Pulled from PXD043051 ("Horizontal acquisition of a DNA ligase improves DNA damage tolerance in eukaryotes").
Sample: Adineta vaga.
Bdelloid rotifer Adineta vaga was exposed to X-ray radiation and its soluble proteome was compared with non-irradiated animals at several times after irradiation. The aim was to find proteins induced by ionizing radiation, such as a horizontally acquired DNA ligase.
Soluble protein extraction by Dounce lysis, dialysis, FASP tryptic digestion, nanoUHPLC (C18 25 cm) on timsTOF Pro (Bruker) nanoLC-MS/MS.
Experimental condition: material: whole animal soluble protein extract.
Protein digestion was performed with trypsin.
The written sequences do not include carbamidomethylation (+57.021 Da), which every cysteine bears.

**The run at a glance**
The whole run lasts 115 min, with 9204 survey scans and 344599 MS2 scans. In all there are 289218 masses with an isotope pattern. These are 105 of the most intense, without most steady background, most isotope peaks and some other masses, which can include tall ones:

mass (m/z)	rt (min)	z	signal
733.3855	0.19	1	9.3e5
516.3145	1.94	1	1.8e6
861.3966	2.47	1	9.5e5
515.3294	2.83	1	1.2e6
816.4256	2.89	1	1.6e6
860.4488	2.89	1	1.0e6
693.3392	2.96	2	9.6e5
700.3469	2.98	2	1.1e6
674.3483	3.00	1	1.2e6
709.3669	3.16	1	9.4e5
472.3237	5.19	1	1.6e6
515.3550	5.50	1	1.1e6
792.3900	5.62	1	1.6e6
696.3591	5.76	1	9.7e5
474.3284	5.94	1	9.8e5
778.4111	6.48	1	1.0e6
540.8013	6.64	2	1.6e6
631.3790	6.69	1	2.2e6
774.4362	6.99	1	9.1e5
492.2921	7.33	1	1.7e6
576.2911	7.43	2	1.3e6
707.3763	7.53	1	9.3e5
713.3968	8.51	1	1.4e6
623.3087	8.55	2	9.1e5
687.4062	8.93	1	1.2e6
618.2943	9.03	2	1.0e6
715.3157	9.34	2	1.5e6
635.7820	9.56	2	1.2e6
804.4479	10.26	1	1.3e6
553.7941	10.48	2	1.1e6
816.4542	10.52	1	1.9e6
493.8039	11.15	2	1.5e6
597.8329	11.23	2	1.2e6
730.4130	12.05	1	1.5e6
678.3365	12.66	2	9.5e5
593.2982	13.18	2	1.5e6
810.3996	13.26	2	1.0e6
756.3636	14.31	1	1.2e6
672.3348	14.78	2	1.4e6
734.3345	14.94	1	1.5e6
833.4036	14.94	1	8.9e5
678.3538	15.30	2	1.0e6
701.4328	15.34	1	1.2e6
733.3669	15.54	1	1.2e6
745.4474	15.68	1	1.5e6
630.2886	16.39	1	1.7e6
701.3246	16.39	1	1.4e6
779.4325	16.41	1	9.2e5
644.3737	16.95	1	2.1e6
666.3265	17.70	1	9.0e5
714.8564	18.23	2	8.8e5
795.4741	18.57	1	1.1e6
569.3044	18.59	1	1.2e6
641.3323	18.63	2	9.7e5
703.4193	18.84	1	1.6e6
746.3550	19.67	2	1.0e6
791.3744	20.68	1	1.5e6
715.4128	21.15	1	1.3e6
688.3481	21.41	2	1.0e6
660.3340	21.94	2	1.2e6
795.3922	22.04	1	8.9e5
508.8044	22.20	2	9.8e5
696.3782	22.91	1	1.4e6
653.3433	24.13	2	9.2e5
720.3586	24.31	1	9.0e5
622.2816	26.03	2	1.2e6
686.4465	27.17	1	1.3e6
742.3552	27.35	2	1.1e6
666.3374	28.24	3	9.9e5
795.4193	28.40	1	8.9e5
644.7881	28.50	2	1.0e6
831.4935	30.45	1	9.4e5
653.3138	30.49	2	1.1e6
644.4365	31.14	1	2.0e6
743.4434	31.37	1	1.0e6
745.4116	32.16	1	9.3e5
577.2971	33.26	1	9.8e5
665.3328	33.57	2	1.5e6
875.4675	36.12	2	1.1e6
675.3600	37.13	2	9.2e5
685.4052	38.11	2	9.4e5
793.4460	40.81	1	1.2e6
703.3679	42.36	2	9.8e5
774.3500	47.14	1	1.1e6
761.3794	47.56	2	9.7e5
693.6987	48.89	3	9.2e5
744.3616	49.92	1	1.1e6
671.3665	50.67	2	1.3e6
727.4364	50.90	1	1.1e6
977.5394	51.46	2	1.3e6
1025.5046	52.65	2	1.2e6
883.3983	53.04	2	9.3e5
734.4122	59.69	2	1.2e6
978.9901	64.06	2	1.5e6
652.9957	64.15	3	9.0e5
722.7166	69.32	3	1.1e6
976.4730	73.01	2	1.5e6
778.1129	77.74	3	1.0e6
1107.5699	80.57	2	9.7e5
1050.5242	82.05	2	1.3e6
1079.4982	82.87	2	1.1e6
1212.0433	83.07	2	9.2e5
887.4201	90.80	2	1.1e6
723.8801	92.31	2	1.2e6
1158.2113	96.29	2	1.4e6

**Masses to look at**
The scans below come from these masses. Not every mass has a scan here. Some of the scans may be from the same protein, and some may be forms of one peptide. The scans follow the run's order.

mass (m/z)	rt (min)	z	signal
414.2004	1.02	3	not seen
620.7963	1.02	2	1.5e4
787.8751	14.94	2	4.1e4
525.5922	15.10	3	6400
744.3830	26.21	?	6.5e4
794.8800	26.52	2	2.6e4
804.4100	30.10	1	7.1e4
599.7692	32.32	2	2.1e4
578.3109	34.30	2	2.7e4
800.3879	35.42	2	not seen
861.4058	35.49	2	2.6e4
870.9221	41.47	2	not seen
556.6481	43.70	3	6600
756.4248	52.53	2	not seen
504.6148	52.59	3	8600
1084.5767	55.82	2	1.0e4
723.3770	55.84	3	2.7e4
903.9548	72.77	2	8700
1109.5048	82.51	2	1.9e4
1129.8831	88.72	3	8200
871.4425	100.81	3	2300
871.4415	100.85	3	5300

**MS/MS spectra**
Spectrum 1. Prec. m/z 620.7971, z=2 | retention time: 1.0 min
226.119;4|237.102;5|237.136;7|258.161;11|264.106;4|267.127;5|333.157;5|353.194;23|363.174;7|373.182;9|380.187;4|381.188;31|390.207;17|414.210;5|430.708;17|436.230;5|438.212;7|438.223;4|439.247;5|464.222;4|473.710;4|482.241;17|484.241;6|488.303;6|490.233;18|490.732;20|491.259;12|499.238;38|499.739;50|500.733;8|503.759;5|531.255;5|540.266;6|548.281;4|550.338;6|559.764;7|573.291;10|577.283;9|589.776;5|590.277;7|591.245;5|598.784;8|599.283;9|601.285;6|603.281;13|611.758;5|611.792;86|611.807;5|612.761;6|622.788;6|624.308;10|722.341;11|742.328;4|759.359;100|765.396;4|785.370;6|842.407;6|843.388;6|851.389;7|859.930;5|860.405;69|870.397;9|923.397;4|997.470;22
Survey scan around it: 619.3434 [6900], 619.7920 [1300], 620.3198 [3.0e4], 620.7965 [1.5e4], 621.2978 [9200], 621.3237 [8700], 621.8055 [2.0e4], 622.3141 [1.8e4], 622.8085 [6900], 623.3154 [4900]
Matches:
  SGVHTHMTNTR (confidence 0.99)
From: 5-oxoprolinase (XAT740_LOCUS22880, A0A814VDI0, Adineta ricciae)
Fragment annotation: 390.207 = y3, 491.259 = y4, 759.359 = y6, 380.187 = y6^2, 860.405 = y7, 430.708 = y7^2, 997.470 = y8, 499.238 = y8^2, 577.283 = y10^2, 381.188 = b4, 482.241 = b5, 851.389 = b8, 258.161 = y2-H2O, 373.182 = y3-NH3, 742.328 = y6-NH3, 842.407 = y7-H2O, 843.388 = y7-NH3, 490.233 = y8-H2O^2, 490.732 = y8-NH3^2, 540.266 = y9-NH3^2, 226.119 = b3-H2O, 363.174 = b4-H2O, 464.222 = b5-H2O, 601.285 = b6-H2O, 353.194 = a4, 611.792 = p-H2O^2, 237.136 = internal VH

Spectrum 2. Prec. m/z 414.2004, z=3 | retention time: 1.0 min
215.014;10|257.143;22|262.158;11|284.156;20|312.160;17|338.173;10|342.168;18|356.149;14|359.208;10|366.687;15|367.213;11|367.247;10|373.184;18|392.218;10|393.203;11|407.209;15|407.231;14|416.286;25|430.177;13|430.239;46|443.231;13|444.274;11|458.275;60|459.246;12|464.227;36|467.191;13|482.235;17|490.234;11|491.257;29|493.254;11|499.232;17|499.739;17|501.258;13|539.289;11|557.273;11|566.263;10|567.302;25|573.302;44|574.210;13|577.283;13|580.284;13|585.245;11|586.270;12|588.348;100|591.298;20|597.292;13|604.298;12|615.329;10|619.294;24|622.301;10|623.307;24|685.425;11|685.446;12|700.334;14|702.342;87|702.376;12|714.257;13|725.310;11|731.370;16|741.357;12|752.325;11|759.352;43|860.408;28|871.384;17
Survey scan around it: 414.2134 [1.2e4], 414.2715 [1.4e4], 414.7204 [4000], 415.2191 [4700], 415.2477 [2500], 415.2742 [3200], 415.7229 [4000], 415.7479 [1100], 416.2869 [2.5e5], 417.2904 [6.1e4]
The same neutral mass as scan 1, at another charge and at about the same time. Recurring here: scan 1's b5, y4, y6, y7, y8^2 and y10^2.
Matches:
  SGVHTHMTNTR (confidence 0.99)
From: 5-oxoprolinase (XAT740_LOCUS22880, A0A814VDI0, Adineta ricciae)
Fragment annotation: 491.257 = y4, 622.301 = y5, 759.352 = y6, 860.408 = y7, 499.232 = y8^2, 577.283 = y10^2, 482.235 = b5, 619.294 = b6, 373.184 = y3-NH3, 604.298 = y5-H2O, 741.357 = y6-H2O, 490.234 = y8-H2O^2, 464.227 = b5-H2O, 591.298 = a6

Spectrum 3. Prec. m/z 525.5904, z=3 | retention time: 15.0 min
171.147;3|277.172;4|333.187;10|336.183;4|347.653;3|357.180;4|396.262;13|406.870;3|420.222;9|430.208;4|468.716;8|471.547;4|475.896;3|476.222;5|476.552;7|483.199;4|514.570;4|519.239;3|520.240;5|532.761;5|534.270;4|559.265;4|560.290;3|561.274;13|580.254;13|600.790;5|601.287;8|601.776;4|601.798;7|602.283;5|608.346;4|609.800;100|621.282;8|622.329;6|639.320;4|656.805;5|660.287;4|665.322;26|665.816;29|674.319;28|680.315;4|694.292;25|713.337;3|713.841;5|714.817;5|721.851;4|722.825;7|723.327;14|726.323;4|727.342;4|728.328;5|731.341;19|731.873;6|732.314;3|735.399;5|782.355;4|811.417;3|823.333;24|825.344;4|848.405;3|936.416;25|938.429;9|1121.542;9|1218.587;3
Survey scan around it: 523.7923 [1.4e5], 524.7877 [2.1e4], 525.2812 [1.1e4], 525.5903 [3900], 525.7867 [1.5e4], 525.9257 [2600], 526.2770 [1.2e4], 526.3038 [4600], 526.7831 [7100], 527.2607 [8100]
Matches:
  LNEPGKLENCSGTR (confidence 0.99)
From: 5-oxoprolinase (XAT740_LOCUS22880, A0A814VDI0, Adineta ricciae)
Fragment annotation: 333.187 = y3, 420.222 = y4, 580.254 = y5, 694.292 = y6, 347.653 = y6^2, 823.333 = y7, 936.416 = y8, 468.716 = y8^2, 532.761 = y9^2, 1121.542 = y10, 561.274 = y10^2, 1218.587 = y11, 609.800 = y11^2, 406.870 = y11^3, 674.319 = y12^2, 731.341 = y13^2, 357.180 = b3, 600.790 = y11-H2O^2, 601.287 = y11-NH3^2, 665.322 = y12-H2O^2, 665.816 = y12-NH3^2, 722.825 = y13-NH3^2, 622.329 = b6-NH3, 735.399 = b7-NH3, 396.262 = internal PGKL

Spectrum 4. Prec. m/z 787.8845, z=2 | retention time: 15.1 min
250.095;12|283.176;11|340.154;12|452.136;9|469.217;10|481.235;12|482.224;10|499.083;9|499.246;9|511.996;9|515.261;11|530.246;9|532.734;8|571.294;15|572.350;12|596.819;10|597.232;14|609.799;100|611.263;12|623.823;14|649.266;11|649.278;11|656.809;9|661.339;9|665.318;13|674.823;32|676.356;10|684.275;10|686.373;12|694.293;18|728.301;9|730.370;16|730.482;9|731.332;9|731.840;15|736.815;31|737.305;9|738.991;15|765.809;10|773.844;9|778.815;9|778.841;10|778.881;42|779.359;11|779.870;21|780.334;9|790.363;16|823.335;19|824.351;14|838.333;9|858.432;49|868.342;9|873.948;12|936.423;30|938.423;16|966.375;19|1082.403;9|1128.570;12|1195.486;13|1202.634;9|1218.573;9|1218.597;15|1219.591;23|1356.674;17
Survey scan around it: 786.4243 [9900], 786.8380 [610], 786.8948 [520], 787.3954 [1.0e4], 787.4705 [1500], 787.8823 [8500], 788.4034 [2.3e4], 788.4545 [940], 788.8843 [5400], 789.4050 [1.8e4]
Same neutral mass as scan 3, in a different charge state and at about the same time. Shared peaks include scan 3's y6, y7, y8, y11, y11^2 and y13^2.
Matches:
  LNEPGKLENCSGTR (confidence 0.90)
From: 5-oxoprolinase (XAT740_LOCUS22880, A0A814VDI0, Adineta ricciae)
Fragment annotation: 694.293 = y6, 823.335 = y7, 936.423 = y8, 1218.597 = y11, 609.799 = y11^2, 731.332 = y13^2, 665.318 = y12-H2O^2, 340.154 = b3-NH3, 778.881 = p-H2O^2, 779.359 = p-NH3^2, 283.176 = internal PGK, 731.840 = y13^2 isotope

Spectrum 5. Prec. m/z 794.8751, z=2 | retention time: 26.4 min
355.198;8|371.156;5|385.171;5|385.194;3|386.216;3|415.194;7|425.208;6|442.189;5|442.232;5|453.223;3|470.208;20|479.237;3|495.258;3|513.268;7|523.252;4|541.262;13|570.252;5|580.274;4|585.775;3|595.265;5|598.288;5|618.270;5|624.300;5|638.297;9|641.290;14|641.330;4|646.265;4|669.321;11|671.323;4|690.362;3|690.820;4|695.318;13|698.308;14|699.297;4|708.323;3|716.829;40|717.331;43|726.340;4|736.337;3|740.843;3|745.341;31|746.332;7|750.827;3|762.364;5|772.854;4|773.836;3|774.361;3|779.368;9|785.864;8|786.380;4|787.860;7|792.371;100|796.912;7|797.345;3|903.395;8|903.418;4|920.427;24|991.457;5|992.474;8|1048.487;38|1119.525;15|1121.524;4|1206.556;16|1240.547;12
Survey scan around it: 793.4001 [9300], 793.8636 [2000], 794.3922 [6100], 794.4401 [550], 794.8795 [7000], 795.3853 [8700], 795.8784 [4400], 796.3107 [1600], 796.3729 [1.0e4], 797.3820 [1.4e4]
Matches:
  VGPESAGAQPGPACYK (confidence 0.99)
From: 5-oxoprolinase (XAT740_LOCUS22880, A0A814VDI0, Adineta ricciae)
Fragment annotation: 470.208 = y3, 638.297 = y5, 695.318 = y6, 792.371 = y7, 920.427 = y8, 991.457 = y9, 1206.556 = y12, 716.829 = y14^2, 745.341 = y15^2, 541.262 = b6, 598.288 = b7, 669.321 = b8, 903.395 = y8-NH3, 595.265 = y12-NH3^2, 708.323 = y14-NH3^2, 736.337 = y15-H2O^2, 523.252 = b6-H2O, 580.274 = b7-H2O, 779.368 = b9-H2O, 513.268 = a6, 641.330 = a8, 785.864 = p-H2O^2, 371.156 = internal GPES, 385.171 = internal PESA, 646.265 = internal PGPACY, 717.331 = y14^2 isotope

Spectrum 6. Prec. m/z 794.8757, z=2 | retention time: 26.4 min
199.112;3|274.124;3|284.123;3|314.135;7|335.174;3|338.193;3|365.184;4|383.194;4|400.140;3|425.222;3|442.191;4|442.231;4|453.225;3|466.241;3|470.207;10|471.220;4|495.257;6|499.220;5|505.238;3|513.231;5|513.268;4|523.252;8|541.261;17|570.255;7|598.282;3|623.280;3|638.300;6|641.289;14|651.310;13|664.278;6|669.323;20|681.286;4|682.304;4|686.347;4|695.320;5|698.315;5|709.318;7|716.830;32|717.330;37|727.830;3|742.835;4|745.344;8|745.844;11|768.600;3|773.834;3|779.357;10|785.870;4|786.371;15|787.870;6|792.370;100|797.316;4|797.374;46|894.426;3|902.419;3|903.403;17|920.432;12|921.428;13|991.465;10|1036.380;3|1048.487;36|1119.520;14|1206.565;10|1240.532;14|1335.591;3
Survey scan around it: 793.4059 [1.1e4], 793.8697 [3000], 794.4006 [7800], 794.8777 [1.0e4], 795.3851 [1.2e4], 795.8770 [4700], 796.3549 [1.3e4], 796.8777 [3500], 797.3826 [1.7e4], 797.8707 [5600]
Same precursor as scan 5 and at about the same time. Shared peaks include that scan's y5, y6, y7, y8, y9, y12, y14^2 and y15^2.
Matches:
  VGPESAGAQPGPACYK (confidence 0.99)
From: 5-oxoprolinase (XAT740_LOCUS22880, A0A814VDI0, Adineta ricciae)
Fragment annotation: 470.207 = y3, 638.300 = y5, 695.320 = y6, 792.370 = y7, 920.432 = y8, 991.465 = y9, 1119.520 = y11, 1206.565 = y12, 1335.591 = y13, 716.830 = y14^2, 745.344 = y15^2, 383.194 = b4, 541.261 = b6, 598.282 = b7, 669.323 = b8, 797.374 = b9, 894.426 = b10, 1048.487 = b12, 903.403 = y8-NH3, 365.184 = b4-H2O, 523.252 = b6-H2O, 651.310 = b8-H2O, 779.357 = b9-H2O, 513.268 = a6, 785.870 = p-H2O^2, 786.371 = p-NH3^2, 284.123 = internal GPE, 314.135 = internal PES, 442.191 = internal PESAG, 513.231 = internal PESAGA, 717.330 = y14^2 isotope, 745.844 = y15^2 isotope, 921.428 = y8 isotope

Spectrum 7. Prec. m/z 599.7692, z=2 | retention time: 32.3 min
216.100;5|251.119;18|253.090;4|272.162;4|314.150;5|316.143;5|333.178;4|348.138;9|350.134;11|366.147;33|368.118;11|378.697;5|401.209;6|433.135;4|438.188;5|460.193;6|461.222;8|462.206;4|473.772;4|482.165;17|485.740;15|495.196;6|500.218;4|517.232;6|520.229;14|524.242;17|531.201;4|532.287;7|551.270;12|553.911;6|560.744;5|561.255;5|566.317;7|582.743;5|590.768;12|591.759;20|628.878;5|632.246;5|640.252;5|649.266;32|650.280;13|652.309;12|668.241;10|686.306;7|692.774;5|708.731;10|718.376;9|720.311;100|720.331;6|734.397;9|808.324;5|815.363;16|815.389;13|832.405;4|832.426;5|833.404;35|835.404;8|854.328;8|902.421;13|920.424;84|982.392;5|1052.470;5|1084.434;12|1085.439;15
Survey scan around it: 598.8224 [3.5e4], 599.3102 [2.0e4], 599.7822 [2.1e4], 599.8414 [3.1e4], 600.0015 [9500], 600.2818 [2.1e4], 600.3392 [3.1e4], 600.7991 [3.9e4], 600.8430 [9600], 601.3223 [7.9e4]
Matches:
  FMSIAEQCGR (confidence 0.95)
From: 5-oxoprolinase (XAT740_LOCUS22880, A0A814VDI0, Adineta ricciae)
Fragment annotation: 520.229 = y4, 649.266 = y5, 720.311 = y6, 833.404 = y7, 920.424 = y8, 366.147 = b3, 632.246 = y5-NH3, 815.389 = y7-H2O, 902.421 = y8-H2O, 517.232 = y9-H2O^2, 348.138 = b3-H2O, 461.222 = b4-H2O, 251.119 = a2, 590.768 = p-H2O^2, 272.162 = internal SIA
Probably co-isolated: DDHNWWQAK [z=2] - 368.118 = b3, 482.165 = b4, 532.287 = y4, 668.241 = b5, 832.405 = y6

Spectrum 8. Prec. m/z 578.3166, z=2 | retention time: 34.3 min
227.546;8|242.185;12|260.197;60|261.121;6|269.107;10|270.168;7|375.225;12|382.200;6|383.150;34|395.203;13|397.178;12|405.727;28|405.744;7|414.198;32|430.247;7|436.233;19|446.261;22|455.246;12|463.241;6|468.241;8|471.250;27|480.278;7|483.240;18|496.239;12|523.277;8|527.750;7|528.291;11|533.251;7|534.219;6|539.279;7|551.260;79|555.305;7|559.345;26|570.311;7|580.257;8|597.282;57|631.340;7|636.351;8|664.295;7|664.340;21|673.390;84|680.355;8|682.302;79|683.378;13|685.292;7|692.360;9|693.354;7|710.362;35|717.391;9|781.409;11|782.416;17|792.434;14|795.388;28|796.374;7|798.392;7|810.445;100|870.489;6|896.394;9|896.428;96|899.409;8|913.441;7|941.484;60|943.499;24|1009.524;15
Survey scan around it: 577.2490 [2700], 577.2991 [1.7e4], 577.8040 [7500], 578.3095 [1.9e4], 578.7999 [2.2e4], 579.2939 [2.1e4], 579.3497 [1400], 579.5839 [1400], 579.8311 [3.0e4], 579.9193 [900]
Matches:
  TLMHNIADLK (confidence 0.99)
From: 5-oxoprolinase (XAT740_LOCUS22880, A0A814VDI0, Adineta ricciae)
Fragment annotation: 260.197 = y2, 375.225 = y3, 446.261 = y4, 559.345 = y5, 673.390 = y6, 810.445 = y7, 405.727 = y7^2, 941.484 = y8, 471.250 = y8^2, 483.240 = b4, 597.282 = b5, 710.362 = b6, 781.409 = b7, 896.428 = b8, 1009.524 = b9, 242.185 = y2-H2O, 792.434 = y7-H2O, 580.257 = b5-NH3, 692.360 = b6-H2O, 382.200 = b7-H2O^2, 455.246 = a4, 269.107 = internal MH, 383.150 = internal MHN, 414.198 = internal NIAD, 436.233 = internal HNIA

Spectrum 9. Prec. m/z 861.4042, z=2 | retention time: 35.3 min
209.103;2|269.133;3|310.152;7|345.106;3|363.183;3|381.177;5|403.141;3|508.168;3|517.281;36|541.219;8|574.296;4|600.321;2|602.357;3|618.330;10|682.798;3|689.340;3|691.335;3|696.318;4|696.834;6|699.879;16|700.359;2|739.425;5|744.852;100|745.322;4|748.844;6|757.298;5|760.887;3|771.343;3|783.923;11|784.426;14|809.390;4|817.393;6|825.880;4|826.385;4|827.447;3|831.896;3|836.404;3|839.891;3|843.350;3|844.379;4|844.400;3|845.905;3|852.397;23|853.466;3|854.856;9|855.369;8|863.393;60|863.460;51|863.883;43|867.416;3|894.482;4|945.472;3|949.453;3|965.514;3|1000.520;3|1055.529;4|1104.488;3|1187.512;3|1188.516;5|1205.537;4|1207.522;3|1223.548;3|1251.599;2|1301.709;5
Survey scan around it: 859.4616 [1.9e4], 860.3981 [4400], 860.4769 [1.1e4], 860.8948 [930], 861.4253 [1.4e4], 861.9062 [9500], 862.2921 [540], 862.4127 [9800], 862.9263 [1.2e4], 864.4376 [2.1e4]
Matches:
  AHTACTDAYLTPCLK (confidence 0.99)
From: 5-oxoprolinase (XAT740_LOCUS22880, A0A814VDI0, Adineta ricciae)
Fragment annotation: 517.281 = y4, 618.330 = y5, 894.482 = y7, 965.514 = y8, 825.880 = y14^2, 209.103 = b2, 310.152 = b3, 541.219 = b5, 757.298 = b7, 1104.488 = b10, 1205.537 = b11, 600.321 = y5-H2O, 748.844 = y13-NH3^2, 363.183 = b4-H2O, 1187.512 = b11-H2O, 852.397 = p-H2O^2, 826.385 = y14^2 isotope

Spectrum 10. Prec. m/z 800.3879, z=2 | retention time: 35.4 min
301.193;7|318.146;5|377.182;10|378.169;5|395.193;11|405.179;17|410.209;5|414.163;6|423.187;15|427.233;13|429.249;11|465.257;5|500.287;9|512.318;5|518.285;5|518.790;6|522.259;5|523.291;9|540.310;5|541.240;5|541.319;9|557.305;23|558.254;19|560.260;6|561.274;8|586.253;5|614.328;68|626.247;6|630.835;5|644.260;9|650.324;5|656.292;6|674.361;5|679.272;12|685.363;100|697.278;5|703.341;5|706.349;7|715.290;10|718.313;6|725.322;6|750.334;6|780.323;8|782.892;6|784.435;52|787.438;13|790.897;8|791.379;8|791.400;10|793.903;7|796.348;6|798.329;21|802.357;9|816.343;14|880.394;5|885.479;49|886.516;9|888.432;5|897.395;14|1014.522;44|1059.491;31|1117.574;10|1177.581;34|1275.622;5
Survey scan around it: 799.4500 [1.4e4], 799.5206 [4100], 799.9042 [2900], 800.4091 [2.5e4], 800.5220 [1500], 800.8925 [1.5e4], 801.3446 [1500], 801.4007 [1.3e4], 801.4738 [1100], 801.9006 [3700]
Matches:
  ATSYYETVAGGAGAGPK (confidence 0.99)
From: 5-oxoprolinase (XAT740_LOCUS22880, A0A814VDI0, Adineta ricciae)
Fragment annotation: 301.193 = y3, 429.249 = y5, 500.287 = y6, 557.305 = y7, 614.328 = y8, 685.363 = y9, 784.435 = y10, 885.479 = y11, 1014.522 = y12, 1177.581 = y13, 423.187 = b4, 586.253 = b5, 715.290 = b6, 816.343 = b7, 405.179 = b4-H2O, 697.278 = b6-H2O, 798.329 = b7-H2O, 897.395 = b8-H2O, 395.193 = a4, 558.254 = a5, 791.379 = p-H2O^2, 414.163 = internal SYY

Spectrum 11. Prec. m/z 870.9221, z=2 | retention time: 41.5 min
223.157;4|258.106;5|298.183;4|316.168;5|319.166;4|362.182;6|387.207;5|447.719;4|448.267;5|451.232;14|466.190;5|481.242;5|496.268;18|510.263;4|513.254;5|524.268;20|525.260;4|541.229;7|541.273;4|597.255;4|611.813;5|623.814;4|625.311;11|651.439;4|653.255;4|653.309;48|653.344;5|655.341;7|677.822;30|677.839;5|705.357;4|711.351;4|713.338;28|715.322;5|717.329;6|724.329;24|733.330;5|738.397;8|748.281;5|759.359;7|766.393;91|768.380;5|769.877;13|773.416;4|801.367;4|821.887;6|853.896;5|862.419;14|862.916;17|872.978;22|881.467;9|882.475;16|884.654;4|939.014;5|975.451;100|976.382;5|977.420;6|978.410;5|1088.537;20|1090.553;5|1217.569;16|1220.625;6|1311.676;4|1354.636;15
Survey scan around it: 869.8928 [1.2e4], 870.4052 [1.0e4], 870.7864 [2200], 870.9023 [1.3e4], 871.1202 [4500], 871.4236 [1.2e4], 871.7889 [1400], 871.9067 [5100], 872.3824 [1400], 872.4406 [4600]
Matches:
  AMIAHEIPLNQGCMR (confidence 0.99)
From: 5-oxoprolinase (XAT740_LOCUS22880, A0A814VDI0, Adineta ricciae)
Fragment annotation: 466.190 = y3, 975.451 = y8, 1088.537 = y9, 1217.569 = y10, 1354.636 = y11, 677.822 = y11^2, 713.338 = y12^2, 769.877 = y13^2, 316.168 = b3, 387.207 = b4, 524.268 = b5, 653.309 = b6, 766.393 = b7, 1090.553 = b10, 748.281 = y6-NH3, 496.268 = a5, 625.311 = a6, 738.397 = a7, 862.419 = p-NH3^2, 451.232 = internal IAHE, 862.916 = p-NH3^2 isotope

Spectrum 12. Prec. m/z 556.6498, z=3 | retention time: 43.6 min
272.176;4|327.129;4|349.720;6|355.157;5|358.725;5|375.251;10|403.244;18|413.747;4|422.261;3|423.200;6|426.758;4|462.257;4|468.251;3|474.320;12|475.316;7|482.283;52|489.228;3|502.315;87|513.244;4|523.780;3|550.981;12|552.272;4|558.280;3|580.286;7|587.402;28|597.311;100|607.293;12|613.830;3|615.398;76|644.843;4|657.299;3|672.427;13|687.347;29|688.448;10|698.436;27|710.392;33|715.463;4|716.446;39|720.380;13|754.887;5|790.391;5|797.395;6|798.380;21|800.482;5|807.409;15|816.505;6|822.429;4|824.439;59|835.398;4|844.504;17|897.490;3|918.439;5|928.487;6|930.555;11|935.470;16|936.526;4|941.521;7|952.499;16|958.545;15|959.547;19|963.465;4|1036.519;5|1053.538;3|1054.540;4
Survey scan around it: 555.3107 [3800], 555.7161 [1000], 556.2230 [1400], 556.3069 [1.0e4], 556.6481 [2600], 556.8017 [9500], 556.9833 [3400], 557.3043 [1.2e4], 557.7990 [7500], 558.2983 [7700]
Matches:
  RFVLVTQNIDGLHR (confidence 0.95)
From: NAD-dependent protein deacylase (JYZ213_LOCUS40720, A0A815PQ21, Adineta steineri)
Fragment annotation: 482.283 = y4, 597.311 = y5, 710.392 = y6, 824.439 = y7, 952.499 = y8, 1053.538 = y9, 403.244 = b3, 615.398 = b5, 716.446 = b6, 358.725 = b6^2, 844.504 = b7, 958.545 = b8, 580.286 = y5-NH3, 807.409 = y7-NH3, 935.470 = y8-NH3, 1036.519 = y9-NH3, 698.436 = b6-H2O, 349.720 = b6-H2O^2, 413.747 = b7-H2O^2, 941.521 = b8-NH3, 613.830 = b11-NH3^2, 375.251 = a3, 587.402 = a5, 688.448 = a6, 816.505 = a7, 930.555 = a8, 423.200 = internal DGLH, 1054.540 = y9 isotope

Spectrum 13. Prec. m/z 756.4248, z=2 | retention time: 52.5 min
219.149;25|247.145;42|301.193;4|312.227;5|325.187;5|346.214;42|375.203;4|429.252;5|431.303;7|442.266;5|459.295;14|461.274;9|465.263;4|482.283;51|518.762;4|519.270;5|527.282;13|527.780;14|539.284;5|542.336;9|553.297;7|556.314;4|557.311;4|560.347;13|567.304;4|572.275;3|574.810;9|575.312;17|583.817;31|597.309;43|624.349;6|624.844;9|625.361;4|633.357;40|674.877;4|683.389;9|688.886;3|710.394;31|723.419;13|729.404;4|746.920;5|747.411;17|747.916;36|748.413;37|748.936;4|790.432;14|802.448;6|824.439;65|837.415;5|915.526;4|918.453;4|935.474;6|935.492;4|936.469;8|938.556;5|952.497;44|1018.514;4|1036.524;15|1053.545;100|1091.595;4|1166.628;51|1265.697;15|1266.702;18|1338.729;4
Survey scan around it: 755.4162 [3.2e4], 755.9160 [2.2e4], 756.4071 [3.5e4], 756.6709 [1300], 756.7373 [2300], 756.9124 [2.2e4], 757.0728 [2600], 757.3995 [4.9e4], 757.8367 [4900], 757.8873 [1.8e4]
Matches:
  FVVLTQNIDGLHR (confidence 0.75)
  something unlisted (confidence 0.25)
Fragment annotation: 482.283 = y4, 597.309 = y5, 710.394 = y6, 824.439 = y7, 952.497 = y8, 1053.545 = y9, 527.282 = y9^2, 1166.628 = y10, 583.817 = y10^2, 1265.697 = y11, 633.357 = y11^2, 247.145 = b2, 346.214 = b3, 459.295 = b4, 560.347 = b5, 802.448 = b7, 915.526 = b8, 465.263 = y4-NH3, 935.474 = y8-NH3, 1036.524 = y9-NH3, 518.762 = y9-NH3^2, 574.810 = y10-H2O^2, 575.312 = y10-NH3^2, 624.349 = y11-H2O^2, 624.844 = y11-NH3^2, 542.336 = b5-H2O, 219.149 = a2, 431.303 = a4, 747.411 = p-H2O^2, 747.916 = p-NH3^2, 312.227 = internal VVL, 442.266 = internal VLTQ, 527.780 = y9^2 isotope, 748.413 = p-NH3^2 isotope, 1266.702 = y11 isotope

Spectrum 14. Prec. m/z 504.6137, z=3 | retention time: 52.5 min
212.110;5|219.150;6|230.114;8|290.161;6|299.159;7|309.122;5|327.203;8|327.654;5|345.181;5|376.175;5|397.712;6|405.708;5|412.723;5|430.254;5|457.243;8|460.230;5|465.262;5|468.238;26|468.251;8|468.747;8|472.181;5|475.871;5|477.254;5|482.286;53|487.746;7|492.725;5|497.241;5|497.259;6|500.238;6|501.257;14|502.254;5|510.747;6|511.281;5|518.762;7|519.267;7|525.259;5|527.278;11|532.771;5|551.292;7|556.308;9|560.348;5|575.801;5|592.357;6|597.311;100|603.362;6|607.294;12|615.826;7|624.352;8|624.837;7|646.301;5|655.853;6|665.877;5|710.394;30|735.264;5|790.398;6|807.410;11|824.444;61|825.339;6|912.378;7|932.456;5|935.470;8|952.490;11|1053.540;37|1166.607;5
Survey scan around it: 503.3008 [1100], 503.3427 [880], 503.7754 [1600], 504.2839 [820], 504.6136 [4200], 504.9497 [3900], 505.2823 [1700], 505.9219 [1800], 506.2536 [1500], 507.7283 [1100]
Relative to scan 12, the neutral mass is about 156.11 Da lighter. Shared peaks include scan 12's y4, y5, y6, y7, y8 and y9. Shifted by that mass: scan 12's b6 to 560.348 (b5 here).
Matches:
  FVLVTQNIDGLHR (confidence 0.99)
From: NAD-dependent protein deacylase (JYZ213_LOCUS40720, A0A815PQ21, Adineta steineri)
Fragment annotation: 482.286 = y4, 597.311 = y5, 299.159 = y5^2, 710.394 = y6, 824.444 = y7, 412.723 = y7^2, 952.490 = y8, 1053.540 = y9, 527.278 = y9^2, 560.348 = b5, 465.262 = y4-NH3, 807.410 = y7-NH3, 935.470 = y8-NH3, 468.238 = y8-NH3^2, 518.762 = y9-NH3^2, 624.352 = y11-H2O^2, 624.837 = y11-NH3^2, 219.150 = a2, 230.114 = internal TQ, 457.243 = internal TQNI, 519.267 = y9-NH3^2 isotope

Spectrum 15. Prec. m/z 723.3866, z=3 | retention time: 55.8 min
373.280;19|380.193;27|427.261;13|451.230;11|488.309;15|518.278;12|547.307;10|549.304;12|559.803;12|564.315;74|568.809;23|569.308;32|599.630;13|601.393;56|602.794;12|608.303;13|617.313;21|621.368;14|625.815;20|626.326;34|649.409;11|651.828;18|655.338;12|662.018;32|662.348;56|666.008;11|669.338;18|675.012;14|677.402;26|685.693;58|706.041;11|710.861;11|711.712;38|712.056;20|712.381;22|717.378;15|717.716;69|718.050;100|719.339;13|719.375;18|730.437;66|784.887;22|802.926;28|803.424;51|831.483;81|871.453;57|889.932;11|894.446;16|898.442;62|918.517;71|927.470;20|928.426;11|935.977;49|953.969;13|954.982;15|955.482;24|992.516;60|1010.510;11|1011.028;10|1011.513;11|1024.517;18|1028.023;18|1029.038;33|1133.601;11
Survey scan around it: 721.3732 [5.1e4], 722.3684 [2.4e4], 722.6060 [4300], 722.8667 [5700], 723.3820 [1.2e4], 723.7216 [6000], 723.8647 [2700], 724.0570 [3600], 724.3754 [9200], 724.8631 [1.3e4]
Matches:
  IAIEHIKDDTNSTELDLIK (confidence 0.99)
From: 5-oxoprolinase (XAT740_LOCUS22880, A0A814VDI0, Adineta ricciae)
Fragment annotation: 373.280 = y3, 488.309 = y4, 601.393 = y5, 730.437 = y6, 831.483 = y7, 918.517 = y8, 1133.601 = y10, 802.926 = y14^2, 871.453 = y15^2, 935.977 = y16^2, 992.516 = y17^2, 662.018 = y17^3, 685.693 = y18^3, 427.261 = b4, 564.315 = b5, 677.402 = b6, 518.278 = b9^2, 568.809 = b10^2, 669.338 = b12^2, 898.442 = b16^2, 954.982 = b17^2, 1011.513 = b18^2, 927.470 = y16-NH3^2, 559.803 = b10-H2O^2, 617.313 = b11-NH3^2, 710.861 = b13-H2O^2, 889.932 = b16-NH3^2, 649.409 = a6, 717.378 = p-H2O^3, 717.716 = p-NH3^3, 380.193 = internal IEH, 451.230 = internal AIEH, 662.348 = y17^3 isotope, 718.050 = p-NH3^3 isotope, 803.424 = y14^2 isotope, 955.482 = b17^2 isotope

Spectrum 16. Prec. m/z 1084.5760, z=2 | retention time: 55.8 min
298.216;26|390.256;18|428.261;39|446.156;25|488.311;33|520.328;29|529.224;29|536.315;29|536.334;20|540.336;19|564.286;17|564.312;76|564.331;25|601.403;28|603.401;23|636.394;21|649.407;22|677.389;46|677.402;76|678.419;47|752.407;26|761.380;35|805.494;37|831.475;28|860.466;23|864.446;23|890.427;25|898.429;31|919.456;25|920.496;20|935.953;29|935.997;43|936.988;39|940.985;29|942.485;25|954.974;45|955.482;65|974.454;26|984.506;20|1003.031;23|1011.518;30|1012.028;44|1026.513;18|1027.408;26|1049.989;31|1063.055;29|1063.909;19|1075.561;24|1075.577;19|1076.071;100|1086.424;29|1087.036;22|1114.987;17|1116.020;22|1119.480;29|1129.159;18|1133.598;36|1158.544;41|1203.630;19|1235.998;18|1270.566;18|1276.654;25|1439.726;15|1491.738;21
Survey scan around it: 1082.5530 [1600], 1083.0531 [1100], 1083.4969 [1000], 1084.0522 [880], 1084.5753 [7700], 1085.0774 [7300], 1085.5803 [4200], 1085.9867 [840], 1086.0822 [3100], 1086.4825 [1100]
The same neutral mass as scan 15, in a different charge state and at about the same time. Recurring here: that scan's b6, b16^2, b17^2, b18^2, y4, y5, y7 and y10.
Matches:
  IAIEHIKDDTNSTELDLIK (confidence 0.99)
From: 5-oxoprolinase (XAT740_LOCUS22880, A0A814VDI0, Adineta ricciae)
Fragment annotation: 488.311 = y4, 601.403 = y5, 831.475 = y7, 1133.598 = y10, 1491.738 = y13, 298.216 = b3, 564.312 = b5, 677.402 = b6, 805.494 = b7, 898.429 = b16^2, 954.974 = b17^2, 1011.518 = b18^2, 536.315 = a5, 1075.577 = p-H2O^2, 1076.071 = p-NH3^2, 955.482 = b17^2 isotope, 1012.028 = b18^2 isotope

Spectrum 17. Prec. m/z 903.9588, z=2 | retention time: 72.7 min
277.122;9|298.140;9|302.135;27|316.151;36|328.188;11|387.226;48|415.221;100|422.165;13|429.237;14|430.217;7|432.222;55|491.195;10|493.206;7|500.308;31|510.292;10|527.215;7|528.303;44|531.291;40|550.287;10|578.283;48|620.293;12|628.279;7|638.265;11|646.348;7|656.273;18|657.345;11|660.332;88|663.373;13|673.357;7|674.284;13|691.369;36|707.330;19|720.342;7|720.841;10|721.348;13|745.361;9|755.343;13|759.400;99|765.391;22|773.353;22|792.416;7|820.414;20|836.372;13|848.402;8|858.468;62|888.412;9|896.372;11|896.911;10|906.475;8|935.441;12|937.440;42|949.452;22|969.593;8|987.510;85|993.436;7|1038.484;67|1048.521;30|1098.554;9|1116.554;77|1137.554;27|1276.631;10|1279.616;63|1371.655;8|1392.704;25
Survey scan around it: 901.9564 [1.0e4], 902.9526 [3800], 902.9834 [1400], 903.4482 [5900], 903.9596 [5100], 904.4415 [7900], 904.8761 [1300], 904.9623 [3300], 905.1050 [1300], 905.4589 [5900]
Matches:
  ISDVLYEEVVEVQER (confidence 0.99)
From: 5-oxoprolinase (XAT740_LOCUS22880, A0A814VDI0, Adineta ricciae)
Fragment annotation: 432.222 = y3, 531.291 = y4, 660.332 = y5, 759.400 = y6, 858.468 = y7, 987.510 = y8, 1116.554 = y9, 1279.616 = y10, 1392.704 = y11, 316.151 = b3, 415.221 = b4, 528.303 = b5, 691.369 = b6, 820.414 = b7, 949.452 = b8, 1048.521 = b9, 1276.631 = b11, 298.140 = b3-H2O, 510.292 = b5-H2O, 673.357 = b6-H2O, 387.226 = a4, 500.308 = a5, 663.373 = a6, 792.416 = a7, 302.135 = internal SDV, 328.188 = internal DVL

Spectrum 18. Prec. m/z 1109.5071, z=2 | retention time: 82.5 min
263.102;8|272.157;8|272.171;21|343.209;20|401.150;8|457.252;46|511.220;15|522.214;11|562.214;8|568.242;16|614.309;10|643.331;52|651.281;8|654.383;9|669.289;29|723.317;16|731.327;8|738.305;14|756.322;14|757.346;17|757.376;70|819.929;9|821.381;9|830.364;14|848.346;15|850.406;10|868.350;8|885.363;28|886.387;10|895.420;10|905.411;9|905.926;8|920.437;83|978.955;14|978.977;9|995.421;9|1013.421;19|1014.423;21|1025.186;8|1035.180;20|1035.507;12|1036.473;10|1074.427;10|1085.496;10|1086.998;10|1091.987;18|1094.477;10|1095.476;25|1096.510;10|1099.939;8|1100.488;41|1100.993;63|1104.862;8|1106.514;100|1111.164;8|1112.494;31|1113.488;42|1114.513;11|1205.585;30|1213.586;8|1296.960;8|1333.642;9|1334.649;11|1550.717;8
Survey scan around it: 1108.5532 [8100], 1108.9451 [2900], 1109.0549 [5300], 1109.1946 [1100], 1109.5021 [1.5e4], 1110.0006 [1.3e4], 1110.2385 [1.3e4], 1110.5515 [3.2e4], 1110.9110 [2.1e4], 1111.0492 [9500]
Matches:
  FDFTGTSEQVWYNWNAPR (confidence 0.99)
From: 5-oxoprolinase (XAT740_LOCUS22880, A0A814VDI0, Adineta ricciae)
Fragment annotation: 272.171 = y2, 343.209 = y3, 457.252 = y4, 643.331 = y5, 757.376 = y6, 920.437 = y7, 1106.514 = y8, 1205.585 = y9, 1333.642 = y10, 263.102 = b2, 511.220 = b4, 568.242 = b5, 669.289 = b6, 756.322 = b7, 885.363 = b8, 1013.421 = b9, 1112.494 = b10, 651.281 = b6-H2O, 738.305 = b7-H2O, 1094.477 = b10-H2O, 1100.488 = p-H2O^2, 1100.993 = p-NH3^2, 1014.423 = b9 isotope, 1113.488 = b10 isotope, 1334.649 = y10 isotope

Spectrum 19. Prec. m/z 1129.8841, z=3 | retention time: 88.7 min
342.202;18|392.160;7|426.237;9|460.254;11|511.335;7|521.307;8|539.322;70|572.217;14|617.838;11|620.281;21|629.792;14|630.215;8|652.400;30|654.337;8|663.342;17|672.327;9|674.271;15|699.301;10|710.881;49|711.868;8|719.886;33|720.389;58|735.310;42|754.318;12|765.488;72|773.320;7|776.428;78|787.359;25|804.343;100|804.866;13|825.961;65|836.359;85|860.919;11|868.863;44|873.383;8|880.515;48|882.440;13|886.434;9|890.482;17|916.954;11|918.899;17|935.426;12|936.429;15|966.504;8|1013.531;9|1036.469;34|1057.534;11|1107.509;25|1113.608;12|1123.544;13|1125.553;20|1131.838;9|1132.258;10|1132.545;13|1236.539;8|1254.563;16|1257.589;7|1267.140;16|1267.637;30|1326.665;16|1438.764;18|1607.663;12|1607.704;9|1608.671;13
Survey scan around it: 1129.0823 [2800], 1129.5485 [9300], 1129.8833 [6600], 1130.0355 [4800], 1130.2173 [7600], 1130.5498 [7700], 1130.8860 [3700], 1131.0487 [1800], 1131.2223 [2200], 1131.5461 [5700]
Matches:
  ISGPAIIIDPSCTILVEPS[Formyl]CEATVTDCGDIR (confidence 0.85)
  something unlisted (confidence 0.15)
From: 5-oxoprolinase (XAT740_LOCUS22880, A0A814VDI0, Adineta ricciae)
Fragment annotation: 460.254 = y4, 620.281 = y5, 735.310 = y6, 836.359 = y7, 935.426 = y8, 1036.469 = y9, 1107.509 = y10, 1236.539 = y11, 1608.671 = y14, 918.899 = y16^2, 1254.563 = y22^2, 426.237 = b5, 539.322 = b6, 652.400 = b7, 765.488 = b8, 880.515 = b9, 1438.764 = b14, 521.307 = b6-H2O, 342.202 = internal IID

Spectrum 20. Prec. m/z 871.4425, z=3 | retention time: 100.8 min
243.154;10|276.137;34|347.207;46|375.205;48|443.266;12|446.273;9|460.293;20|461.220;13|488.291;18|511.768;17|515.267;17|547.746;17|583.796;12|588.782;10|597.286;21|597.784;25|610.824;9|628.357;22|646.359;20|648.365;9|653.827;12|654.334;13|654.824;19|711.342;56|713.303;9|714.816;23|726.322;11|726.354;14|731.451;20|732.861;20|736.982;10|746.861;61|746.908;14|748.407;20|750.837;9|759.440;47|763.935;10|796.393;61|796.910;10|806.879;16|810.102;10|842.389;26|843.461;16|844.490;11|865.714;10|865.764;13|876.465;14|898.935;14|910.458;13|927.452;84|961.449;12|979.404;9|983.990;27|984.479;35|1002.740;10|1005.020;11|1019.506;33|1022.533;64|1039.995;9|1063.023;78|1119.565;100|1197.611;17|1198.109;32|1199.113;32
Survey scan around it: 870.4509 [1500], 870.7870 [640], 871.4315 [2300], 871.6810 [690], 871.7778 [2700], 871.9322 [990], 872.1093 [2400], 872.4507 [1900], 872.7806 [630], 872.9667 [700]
Matches:
  FAGVLSALGLALADVVHEMQEPCGK (confidence 0.99)
From: 5-oxoprolinase (XAT740_LOCUS22880, A0A814VDI0, Adineta ricciae)
Fragment annotation: 461.220 = y4, 714.816 = y12^2, 806.879 = y14^2, 842.389 = y15^2, 898.935 = y16^2, 927.452 = y17^2, 983.990 = y18^2, 1019.506 = y19^2, 1063.023 = y20^2, 1119.565 = y21^2, 1197.611 = y23^2, 276.137 = b3, 375.205 = b4, 488.291 = b5, 646.359 = b7, 759.440 = b8, 628.357 = b7-H2O, 347.207 = a4, 460.293 = a5, 865.764 = p-NH3^3, 1198.109 = y23^2 isotope

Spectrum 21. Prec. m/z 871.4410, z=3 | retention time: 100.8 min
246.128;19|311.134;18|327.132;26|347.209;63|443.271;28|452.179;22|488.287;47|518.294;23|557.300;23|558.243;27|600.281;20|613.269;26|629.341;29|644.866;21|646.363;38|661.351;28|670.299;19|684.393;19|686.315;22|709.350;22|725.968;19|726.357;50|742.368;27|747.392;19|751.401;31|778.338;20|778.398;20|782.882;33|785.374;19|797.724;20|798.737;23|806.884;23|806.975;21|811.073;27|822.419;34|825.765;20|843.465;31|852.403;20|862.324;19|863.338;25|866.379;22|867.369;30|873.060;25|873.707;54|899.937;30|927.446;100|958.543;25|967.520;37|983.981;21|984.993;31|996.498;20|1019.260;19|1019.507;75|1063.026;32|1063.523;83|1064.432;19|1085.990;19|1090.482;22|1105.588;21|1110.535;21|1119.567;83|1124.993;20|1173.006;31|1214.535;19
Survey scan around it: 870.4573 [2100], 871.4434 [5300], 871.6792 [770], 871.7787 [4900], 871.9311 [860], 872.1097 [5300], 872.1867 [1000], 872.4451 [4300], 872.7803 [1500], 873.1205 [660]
Same precursor as scan 20 and at about the same time. The peaks in common include that scan's b5, b7, y14^2, y17^2, y18^2, y19^2, y20^2 and y21^2.
Matches:
  FAGVLSALGLALADVVHEMQEPCGK (confidence 0.90)
From: 5-oxoprolinase (XAT740_LOCUS22880, A0A814VDI0, Adineta ricciae)
Fragment annotation: 558.243 = y9^2, 1214.535 = y10, 806.884 = y14^2, 927.446 = y17^2, 983.981 = y18^2, 1019.507 = y19^2, 1063.026 = y20^2, 1119.567 = y21^2, 822.419 = y24^3, 488.287 = b5, 646.363 = b7, 557.300 = b6-H2O

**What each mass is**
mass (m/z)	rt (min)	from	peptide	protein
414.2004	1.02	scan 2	SGVHTHMTNTR	5-oxoprolinase (A0A814VDI0)
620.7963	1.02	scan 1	SGVHTHMTNTR	5-oxoprolinase (A0A814VDI0)
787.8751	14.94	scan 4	LNEPGKLENCSGTR	5-oxoprolinase (A0A814VDI0)
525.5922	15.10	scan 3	LNEPGKLENCSGTR	5-oxoprolinase (A0A814VDI0)
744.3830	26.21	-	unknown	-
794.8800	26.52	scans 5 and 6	VGPESAGAQPGPACYK	5-oxoprolinase (A0A814VDI0)
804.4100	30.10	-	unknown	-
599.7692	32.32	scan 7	FMSIAEQCGR	5-oxoprolinase (A0A814VDI0)
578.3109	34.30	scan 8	TLMHNIADLK	5-oxoprolinase (A0A814VDI0)
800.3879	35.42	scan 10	ATSYYETVAGGAGAGPK	5-oxoprolinase (A0A814VDI0)
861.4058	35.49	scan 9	AHTACTDAYLTPCLK	5-oxoprolinase (A0A814VDI0)
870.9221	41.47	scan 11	AMIAHEIPLNQGCMR	5-oxoprolinase (A0A814VDI0)
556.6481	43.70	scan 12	RFVLVTQNIDGLHR	NAD-dependent protein deacylase (A0A815PQ21)
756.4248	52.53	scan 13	FVVLTQNIDGLHR (uncertain)	-
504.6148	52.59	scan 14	FVLVTQNIDGLHR	NAD-dependent protein deacylase (A0A815PQ21)
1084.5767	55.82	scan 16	IAIEHIKDDTNSTELDLIK	5-oxoprolinase (A0A814VDI0)
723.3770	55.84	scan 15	IAIEHIKDDTNSTELDLIK	5-oxoprolinase (A0A814VDI0)
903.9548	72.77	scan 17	ISDVLYEEVVEVQER	5-oxoprolinase (A0A814VDI0)
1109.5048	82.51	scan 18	FDFTGTSEQVWYNWNAPR	5-oxoprolinase (A0A814VDI0)
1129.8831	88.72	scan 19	ISGPAIIIDPSCTILVEPS[Formyl]CEATVTDCGDIR	5-oxoprolinase (A0A814VDI0)
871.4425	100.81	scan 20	FAGVLSALGLALADVVHEMQEPCGK	5-oxoprolinase (A0A814VDI0)
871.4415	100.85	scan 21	FAGVLSALGLALADVVHEMQEPCGK	5-oxoprolinase (A0A814VDI0)

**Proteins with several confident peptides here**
- Scans 1, 2, 3, 4, 5, 6, 7, 8, 9, 10, 11, 15, 16, 17, 18, 19, 20 and 21: 13 peptides of 5-oxoprolinase (XAT740_LOCUS22880, A0A814VDI0, Adineta ricciae). These scans cover residues 52-66, 166-180, 302-317, 444-468, 614-663, 671-680, 828-851, 943-960, 973-987, 1046-1062 and 1067-1077 of its 1221 residues.
- Scans 12 and 14: 2 peptides of NAD-dependent protein deacylase (JYZ213_LOCUS40720, A0A815PQ21, Adineta steineri). These scans cover residues 103-116 of its 278 residues.